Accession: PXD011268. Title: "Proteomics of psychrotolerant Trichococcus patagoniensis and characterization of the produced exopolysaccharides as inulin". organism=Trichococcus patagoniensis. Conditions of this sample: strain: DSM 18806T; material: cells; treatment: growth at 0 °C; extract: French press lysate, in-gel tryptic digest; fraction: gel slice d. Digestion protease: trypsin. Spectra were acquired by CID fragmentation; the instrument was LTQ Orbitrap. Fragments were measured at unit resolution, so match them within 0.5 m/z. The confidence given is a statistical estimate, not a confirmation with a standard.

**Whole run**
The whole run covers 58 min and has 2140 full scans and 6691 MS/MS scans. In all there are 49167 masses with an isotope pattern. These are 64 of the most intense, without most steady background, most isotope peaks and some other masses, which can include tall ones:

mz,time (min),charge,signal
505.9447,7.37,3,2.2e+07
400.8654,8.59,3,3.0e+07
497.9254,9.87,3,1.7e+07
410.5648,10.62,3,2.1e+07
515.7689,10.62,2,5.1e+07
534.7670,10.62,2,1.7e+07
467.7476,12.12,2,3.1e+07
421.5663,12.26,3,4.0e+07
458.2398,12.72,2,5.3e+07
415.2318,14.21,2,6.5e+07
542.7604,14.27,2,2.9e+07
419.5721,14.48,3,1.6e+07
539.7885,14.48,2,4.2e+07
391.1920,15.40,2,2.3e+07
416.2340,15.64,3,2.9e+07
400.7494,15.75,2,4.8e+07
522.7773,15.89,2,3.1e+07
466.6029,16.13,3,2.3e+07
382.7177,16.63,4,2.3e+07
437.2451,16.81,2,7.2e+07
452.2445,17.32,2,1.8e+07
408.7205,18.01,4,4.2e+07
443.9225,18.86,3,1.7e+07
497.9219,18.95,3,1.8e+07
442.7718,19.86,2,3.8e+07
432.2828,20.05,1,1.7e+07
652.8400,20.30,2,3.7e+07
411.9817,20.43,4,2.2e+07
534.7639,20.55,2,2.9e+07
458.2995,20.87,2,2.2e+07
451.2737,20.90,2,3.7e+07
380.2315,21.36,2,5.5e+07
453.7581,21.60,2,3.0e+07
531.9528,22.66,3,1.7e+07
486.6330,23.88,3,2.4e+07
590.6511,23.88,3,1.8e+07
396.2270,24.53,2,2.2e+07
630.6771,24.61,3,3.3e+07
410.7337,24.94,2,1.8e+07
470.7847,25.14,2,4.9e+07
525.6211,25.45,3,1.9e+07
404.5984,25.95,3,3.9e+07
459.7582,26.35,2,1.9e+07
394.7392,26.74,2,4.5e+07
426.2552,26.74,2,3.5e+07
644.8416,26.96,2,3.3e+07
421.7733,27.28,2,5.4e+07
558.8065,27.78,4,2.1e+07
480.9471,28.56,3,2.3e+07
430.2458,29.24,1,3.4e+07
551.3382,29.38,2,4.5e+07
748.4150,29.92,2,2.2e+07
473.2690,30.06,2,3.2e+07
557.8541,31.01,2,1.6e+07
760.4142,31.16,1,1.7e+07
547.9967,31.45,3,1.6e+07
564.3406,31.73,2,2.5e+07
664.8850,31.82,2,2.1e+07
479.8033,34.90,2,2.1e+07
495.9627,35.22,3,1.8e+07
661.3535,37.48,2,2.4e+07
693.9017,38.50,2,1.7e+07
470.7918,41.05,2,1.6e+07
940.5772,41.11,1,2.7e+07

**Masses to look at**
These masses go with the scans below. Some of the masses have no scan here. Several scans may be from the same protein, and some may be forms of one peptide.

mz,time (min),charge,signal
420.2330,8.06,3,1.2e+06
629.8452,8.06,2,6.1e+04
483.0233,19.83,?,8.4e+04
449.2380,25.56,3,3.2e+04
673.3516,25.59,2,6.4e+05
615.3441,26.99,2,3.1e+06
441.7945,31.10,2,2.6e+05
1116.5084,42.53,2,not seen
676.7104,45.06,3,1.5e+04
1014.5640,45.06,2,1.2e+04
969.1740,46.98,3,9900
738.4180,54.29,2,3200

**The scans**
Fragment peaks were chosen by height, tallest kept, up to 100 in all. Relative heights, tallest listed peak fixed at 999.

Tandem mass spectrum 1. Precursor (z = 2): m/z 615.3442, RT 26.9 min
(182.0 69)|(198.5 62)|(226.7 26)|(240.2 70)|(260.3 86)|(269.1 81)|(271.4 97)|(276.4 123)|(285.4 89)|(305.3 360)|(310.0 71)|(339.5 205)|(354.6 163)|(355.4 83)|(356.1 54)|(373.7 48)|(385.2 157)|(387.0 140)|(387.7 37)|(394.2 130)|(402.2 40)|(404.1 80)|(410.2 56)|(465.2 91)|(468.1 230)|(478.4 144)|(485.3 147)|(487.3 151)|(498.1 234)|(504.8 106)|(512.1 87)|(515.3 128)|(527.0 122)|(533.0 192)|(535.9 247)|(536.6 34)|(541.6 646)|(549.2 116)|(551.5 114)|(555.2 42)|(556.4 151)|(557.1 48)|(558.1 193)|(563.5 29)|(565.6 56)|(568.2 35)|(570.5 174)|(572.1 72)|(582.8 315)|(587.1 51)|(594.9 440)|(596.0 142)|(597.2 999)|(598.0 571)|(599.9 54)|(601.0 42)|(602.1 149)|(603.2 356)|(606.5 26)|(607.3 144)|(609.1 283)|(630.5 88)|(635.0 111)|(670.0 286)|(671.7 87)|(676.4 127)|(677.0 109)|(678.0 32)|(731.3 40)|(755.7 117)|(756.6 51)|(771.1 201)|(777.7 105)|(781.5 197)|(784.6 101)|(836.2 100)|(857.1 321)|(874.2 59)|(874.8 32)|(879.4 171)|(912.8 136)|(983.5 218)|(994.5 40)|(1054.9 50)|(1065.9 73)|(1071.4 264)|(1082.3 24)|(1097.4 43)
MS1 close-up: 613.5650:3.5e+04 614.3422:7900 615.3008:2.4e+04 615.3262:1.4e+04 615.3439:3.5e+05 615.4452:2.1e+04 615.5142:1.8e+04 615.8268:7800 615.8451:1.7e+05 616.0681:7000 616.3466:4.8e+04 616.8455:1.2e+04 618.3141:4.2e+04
Identified fragments: none
First choice: unidentified

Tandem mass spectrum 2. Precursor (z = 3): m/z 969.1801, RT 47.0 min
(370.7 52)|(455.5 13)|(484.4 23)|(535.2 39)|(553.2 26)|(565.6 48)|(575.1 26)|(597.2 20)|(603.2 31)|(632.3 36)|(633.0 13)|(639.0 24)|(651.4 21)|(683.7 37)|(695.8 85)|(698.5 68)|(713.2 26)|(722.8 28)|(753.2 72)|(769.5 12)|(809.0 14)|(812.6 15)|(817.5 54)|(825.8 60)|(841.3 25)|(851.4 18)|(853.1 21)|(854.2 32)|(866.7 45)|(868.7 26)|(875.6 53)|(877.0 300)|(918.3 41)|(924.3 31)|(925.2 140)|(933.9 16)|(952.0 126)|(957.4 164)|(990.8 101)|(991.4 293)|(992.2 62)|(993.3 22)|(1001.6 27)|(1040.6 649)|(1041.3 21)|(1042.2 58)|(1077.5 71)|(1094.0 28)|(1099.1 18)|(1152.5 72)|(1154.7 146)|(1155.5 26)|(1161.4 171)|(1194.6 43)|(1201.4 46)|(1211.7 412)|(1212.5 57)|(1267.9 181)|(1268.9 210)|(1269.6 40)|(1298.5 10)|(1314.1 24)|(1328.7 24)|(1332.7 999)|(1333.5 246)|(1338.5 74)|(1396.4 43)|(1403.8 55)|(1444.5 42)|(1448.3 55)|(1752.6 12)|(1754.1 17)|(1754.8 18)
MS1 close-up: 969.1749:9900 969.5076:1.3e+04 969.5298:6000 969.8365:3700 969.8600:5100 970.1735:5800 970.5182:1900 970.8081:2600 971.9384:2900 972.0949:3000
Identified fragments: y5 632.3; y17 1752.6; y17(2+) 877.0; y19(2+) 991.4; y20(2+) 1040.6; y22(2+) 1154.7; y23(2+) 1211.7; y24(2+) 1267.9; y25(2+) 1332.7; y26(2+) 1396.4; b6 713.2; b8 925.2; b18(2+) 957.4
First choice: LQEINDIVDIPLVLHGGSSTGDENLTR - confident
Protein: Fructose-bisphosphate aldolase class II/tagatose 1,6-diphosphate aldolase GatY/KbaY (C8U37_11144, A0A2T5IJH8)

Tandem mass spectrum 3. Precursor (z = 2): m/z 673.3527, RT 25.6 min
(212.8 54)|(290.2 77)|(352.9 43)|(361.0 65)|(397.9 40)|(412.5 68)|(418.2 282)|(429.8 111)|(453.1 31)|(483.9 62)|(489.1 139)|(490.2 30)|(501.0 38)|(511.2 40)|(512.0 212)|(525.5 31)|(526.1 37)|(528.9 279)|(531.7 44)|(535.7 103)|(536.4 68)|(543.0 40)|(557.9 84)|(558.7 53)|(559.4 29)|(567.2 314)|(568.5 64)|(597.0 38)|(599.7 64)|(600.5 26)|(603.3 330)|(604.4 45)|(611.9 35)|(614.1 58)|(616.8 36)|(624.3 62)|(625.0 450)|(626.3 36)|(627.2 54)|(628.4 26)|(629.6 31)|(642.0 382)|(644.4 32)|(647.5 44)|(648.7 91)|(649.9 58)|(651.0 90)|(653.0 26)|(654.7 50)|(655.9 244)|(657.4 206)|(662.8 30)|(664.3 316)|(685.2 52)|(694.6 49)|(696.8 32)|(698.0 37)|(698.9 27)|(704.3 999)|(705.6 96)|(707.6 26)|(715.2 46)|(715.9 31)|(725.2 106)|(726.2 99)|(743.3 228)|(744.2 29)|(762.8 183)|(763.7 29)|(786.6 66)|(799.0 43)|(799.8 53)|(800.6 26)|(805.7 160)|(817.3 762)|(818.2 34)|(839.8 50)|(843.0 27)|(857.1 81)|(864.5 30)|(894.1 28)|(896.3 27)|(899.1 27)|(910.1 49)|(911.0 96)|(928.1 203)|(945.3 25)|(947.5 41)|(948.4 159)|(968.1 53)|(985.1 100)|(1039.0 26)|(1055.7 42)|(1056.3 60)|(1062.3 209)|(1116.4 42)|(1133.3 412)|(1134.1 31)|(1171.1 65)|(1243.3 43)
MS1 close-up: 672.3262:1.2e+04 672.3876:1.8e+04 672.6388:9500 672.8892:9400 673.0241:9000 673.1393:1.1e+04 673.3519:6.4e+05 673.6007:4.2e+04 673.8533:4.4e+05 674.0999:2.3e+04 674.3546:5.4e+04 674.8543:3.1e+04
Identified fragments: y3 361.0; y4 418.2; y5 489.1; y6 603.3; y7 704.3; y8 817.3; y9 948.4; y10 1062.3; y11 1133.3; y11(2+) 567.2; b5 528.9; b6 642.0; b7 743.3; b8 857.1; b11 1056.3; y11-NH3 1116.4; b5-H2O 511.2; b5-NH3 512.0; b6-H2O 624.3; b7-H2O 725.2; prec-H2O(2+) 664.3; y5 iso1 490.2; y6 iso1 604.4; b7 iso1 744.2; y8 iso1 818.2; y11 iso1 1134.1
First choice: LVANMITNAGADR - confident
Protein: Ribose-phosphate pyrophosphokinase (prs, A0A2T5IPA8)

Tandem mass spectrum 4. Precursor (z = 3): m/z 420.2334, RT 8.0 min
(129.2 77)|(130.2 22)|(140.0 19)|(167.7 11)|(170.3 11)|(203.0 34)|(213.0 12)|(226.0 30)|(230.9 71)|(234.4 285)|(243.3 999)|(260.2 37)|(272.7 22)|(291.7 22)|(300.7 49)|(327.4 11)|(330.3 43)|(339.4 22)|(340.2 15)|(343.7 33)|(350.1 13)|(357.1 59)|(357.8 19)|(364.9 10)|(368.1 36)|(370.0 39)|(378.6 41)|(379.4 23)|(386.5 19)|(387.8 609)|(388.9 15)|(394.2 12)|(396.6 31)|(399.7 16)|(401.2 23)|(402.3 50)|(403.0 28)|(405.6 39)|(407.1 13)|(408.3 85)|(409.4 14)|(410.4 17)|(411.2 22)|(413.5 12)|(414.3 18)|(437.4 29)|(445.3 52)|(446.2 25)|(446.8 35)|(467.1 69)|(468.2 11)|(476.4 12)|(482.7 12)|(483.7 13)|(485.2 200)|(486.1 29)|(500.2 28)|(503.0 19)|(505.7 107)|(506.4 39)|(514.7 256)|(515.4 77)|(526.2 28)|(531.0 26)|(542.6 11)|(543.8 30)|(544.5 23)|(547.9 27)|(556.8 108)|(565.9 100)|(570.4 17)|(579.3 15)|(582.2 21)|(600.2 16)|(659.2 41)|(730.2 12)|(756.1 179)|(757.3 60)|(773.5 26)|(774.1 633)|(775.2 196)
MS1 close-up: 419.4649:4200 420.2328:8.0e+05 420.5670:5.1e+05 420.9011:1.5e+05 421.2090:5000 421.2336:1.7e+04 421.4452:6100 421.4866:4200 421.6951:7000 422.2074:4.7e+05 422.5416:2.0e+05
Identified fragments: y2 260.2; y4 485.2; y5(2+) 300.7; y8(2+) 514.7; b2 230.9; b3 368.1; b4 531.0; b5 659.2; b6 774.1; b6(2+) 387.8; b8(2+) 500.2; b9(2+) 556.8; y8-H2O(2+) 505.7; b6-H2O 756.1; a2 203.0; y4(2+) or y6(3+) 243.3; y4 iso1 486.1; b6-H2O iso1 757.3; b6 iso1 775.2
First choice: TEHYKDPKLK - confident
Protein: Ribose-phosphate pyrophosphokinase (prs, A0A2T5IPA8)

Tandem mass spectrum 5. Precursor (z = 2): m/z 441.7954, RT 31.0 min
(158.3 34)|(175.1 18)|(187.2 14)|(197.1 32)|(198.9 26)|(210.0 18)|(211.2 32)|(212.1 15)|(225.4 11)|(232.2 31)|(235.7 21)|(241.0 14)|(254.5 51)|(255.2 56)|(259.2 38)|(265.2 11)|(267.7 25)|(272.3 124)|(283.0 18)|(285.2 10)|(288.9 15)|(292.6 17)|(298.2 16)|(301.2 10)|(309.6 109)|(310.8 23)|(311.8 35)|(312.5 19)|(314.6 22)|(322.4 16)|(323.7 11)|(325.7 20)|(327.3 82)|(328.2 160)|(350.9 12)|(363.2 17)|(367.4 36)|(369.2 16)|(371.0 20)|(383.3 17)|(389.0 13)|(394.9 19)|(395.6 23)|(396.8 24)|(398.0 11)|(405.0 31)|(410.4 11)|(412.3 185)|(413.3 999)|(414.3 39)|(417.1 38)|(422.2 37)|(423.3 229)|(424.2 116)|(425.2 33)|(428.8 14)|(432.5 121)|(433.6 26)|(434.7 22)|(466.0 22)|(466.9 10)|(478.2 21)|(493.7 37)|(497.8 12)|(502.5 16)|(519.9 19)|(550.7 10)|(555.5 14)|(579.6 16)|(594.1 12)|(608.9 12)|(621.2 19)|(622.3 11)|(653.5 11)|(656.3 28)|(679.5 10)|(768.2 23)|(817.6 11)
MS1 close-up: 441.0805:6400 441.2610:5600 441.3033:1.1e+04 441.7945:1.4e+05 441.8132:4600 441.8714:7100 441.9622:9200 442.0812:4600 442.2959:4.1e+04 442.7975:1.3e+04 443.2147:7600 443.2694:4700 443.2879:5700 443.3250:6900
Identified fragments: none
First choice: no peptide assigned

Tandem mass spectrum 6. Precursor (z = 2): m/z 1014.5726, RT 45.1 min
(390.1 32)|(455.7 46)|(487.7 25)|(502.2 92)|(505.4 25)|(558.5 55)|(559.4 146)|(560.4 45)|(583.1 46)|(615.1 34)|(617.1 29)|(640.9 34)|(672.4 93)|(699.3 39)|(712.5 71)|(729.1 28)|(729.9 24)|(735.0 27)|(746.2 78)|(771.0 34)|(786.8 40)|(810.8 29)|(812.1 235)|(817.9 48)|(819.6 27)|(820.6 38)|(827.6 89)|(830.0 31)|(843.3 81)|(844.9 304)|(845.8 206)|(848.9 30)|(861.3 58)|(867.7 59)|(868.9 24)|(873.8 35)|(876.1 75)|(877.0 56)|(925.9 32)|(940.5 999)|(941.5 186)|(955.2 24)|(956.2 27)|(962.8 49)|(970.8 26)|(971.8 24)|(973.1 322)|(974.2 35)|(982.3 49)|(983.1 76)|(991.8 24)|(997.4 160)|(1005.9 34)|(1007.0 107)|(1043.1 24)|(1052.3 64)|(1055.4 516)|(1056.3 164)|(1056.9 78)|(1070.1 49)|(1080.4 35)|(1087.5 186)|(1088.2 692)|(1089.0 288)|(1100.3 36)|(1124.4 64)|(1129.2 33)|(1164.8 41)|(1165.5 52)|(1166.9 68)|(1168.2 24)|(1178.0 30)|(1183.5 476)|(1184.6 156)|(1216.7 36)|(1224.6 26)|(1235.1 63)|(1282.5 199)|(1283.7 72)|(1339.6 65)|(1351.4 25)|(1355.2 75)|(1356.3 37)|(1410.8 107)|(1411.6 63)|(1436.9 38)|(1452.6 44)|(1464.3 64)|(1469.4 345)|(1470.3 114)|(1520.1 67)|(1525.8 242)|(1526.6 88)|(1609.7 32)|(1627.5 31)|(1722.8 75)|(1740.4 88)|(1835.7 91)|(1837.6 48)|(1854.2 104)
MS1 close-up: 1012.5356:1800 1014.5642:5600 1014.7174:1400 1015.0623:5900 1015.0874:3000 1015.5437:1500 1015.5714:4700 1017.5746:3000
Identified fragments: y4 502.2; y5 559.4; y6 672.4; y8 843.3; y9 940.5; y10 1055.4; y11 1183.5; y12 1282.5; y13 1410.8; y14 1525.8; b3 390.1; b6 746.2; b13 1469.4; b17 1854.2; y11-H2O 1165.5; b7-H2O 827.6; b11-H2O 1224.6; b12-NH3 1339.6; b15-H2O 1609.7; b16-H2O 1722.8; y5 iso1 560.4; y9 iso1 941.5; y10 iso1 1056.3; y11 iso1 1184.6; y13 iso1 1411.6; b13 iso1 1470.3
First choice: YILLDQVQDPGNLGTIIR - confident
Protein: TrmH family RNA methyltransferase (C8U37_109137, A0A2T5IKM4)

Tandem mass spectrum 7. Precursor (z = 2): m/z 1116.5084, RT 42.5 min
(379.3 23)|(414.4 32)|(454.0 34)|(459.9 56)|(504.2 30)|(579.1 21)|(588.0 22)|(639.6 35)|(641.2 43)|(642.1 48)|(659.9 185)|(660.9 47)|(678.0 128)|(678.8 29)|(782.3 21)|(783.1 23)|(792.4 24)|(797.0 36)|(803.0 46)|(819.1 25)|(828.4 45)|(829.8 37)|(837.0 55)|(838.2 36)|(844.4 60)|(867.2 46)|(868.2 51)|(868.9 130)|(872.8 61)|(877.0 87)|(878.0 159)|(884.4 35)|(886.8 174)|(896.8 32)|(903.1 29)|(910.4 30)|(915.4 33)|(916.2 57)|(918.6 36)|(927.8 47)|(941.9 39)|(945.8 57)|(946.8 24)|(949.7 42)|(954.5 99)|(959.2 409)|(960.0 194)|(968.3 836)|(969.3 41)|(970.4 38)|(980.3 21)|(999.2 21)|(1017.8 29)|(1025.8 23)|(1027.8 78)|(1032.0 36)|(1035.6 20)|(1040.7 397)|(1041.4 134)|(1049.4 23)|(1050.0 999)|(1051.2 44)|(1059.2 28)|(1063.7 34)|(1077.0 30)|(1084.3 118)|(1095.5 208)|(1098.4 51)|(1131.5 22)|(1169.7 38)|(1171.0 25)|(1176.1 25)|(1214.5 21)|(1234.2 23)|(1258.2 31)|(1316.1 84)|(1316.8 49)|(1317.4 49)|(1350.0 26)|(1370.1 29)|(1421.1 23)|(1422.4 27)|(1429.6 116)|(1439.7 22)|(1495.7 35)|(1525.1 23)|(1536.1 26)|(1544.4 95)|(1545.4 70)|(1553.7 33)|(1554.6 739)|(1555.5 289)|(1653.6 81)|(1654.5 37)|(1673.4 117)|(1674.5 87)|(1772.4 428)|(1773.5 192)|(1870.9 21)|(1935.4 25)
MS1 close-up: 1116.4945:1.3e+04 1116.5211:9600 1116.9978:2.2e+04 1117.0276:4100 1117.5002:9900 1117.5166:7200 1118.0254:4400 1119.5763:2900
Identified fragments: y6 803.0; y7 916.2; y13 1554.6; y14 1653.6; b6 579.1; b7 678.0; b10 999.2; b13 1316.1; b14 1429.6; b15 1544.4; b16 1673.4; b17 1772.4; b17(2+) 886.8; b18(2+) 968.3; b19(2+) 1050.0; y15-H2O(2+) 868.9; b7-H2O 659.9; b18-H2O(2+) 959.2; b19-H2O(2+) 1040.7; y15(2+) or b17-H2O(2+) 878.0; b7-H2O iso1 660.9; b7 iso1 678.8; b15 iso1 1545.4; y13 iso1 1555.5; y14 iso1 1654.5; b16 iso1 1674.5; b17 iso1 1773.5
First choice: SDAGM(ox)TVPSHGLFLDEVYYD - confident
Protein: tRNA pseudouridine synthase A (truA, A0A2T5IM93)

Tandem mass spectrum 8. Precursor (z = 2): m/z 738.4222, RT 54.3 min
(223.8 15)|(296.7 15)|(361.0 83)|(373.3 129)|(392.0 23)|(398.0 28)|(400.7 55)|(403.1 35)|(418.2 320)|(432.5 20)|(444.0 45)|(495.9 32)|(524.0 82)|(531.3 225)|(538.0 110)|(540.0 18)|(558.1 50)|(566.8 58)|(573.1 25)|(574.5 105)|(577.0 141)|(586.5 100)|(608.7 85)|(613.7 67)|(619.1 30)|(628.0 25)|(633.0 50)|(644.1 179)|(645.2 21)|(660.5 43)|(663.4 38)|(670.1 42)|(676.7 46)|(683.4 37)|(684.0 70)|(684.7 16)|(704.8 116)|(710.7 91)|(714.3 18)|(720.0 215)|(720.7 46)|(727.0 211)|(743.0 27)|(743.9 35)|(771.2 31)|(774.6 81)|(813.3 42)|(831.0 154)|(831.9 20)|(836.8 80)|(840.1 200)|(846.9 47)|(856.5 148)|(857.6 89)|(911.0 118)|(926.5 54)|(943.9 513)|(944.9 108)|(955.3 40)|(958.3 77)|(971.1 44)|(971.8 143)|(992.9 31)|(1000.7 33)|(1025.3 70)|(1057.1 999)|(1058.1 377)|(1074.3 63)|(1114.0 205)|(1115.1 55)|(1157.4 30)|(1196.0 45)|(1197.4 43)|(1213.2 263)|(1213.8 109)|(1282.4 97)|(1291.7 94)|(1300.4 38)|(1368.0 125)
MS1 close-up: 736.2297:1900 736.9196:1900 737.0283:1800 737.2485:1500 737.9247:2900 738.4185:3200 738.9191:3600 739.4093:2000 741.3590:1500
Identified fragments: y3 361.0; y4 418.2; y5 531.3; y6 644.1; y8 856.5; b6 619.1; b12 1213.8; b7-H2O 714.3; b8-H2O 813.3; b9-H2O 926.5; y6 iso1 645.2; y8 iso1 857.6
First choice: GFLDADLVLLGVSR picked at isotope +1 - confident
Protein: Putative pyruvate, phosphate dikinase regulatory protein (C8U37_10937, A0A2T5IKC6)

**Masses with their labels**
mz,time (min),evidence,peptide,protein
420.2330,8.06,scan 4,TEHYKDPKLK,prs
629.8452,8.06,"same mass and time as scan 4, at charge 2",TEHYKDPKLK,prs
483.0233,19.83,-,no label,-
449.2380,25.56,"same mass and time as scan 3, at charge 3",LVANMITNAGADR,prs
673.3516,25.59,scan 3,LVANMITNAGADR,prs
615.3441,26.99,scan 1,no label,-
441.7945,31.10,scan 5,no label,-
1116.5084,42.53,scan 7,SDAGM(ox)TVPSHGLFLDEVYYD,truA
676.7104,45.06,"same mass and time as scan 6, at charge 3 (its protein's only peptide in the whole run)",YILLDQVQDPGNLGTIIR,TrmH family RNA methyltransferase (A0A2T5IKM4) (rests on one peptide)
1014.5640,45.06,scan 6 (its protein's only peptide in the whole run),YILLDQVQDPGNLGTIIR,TrmH family RNA methyltransferase (A0A2T5IKM4) (rests on one peptide)
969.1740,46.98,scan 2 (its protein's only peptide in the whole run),LQEINDIVDIPLVLHGGSSTGDENLTR,"Fructose-bisphosphate aldolase class II/tagatose 1,6-diphosphate aldolase GatY/KbaY (A0A2T5IJH8) (rests on one peptide)"
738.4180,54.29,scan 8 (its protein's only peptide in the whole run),GFLDADLVLLGVSR picked at isotope +1,"Putative pyruvate, phosphate dikinase regulatory protein (A0A2T5IKC6) (rests on one peptide)"

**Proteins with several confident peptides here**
- Scans 3 and 4: 2 peptides of Ribose-phosphate pyrophosphokinase (prs, A0A2T5IPA8). These scans cover residues 2-11 and 117-129 of its 326 residues.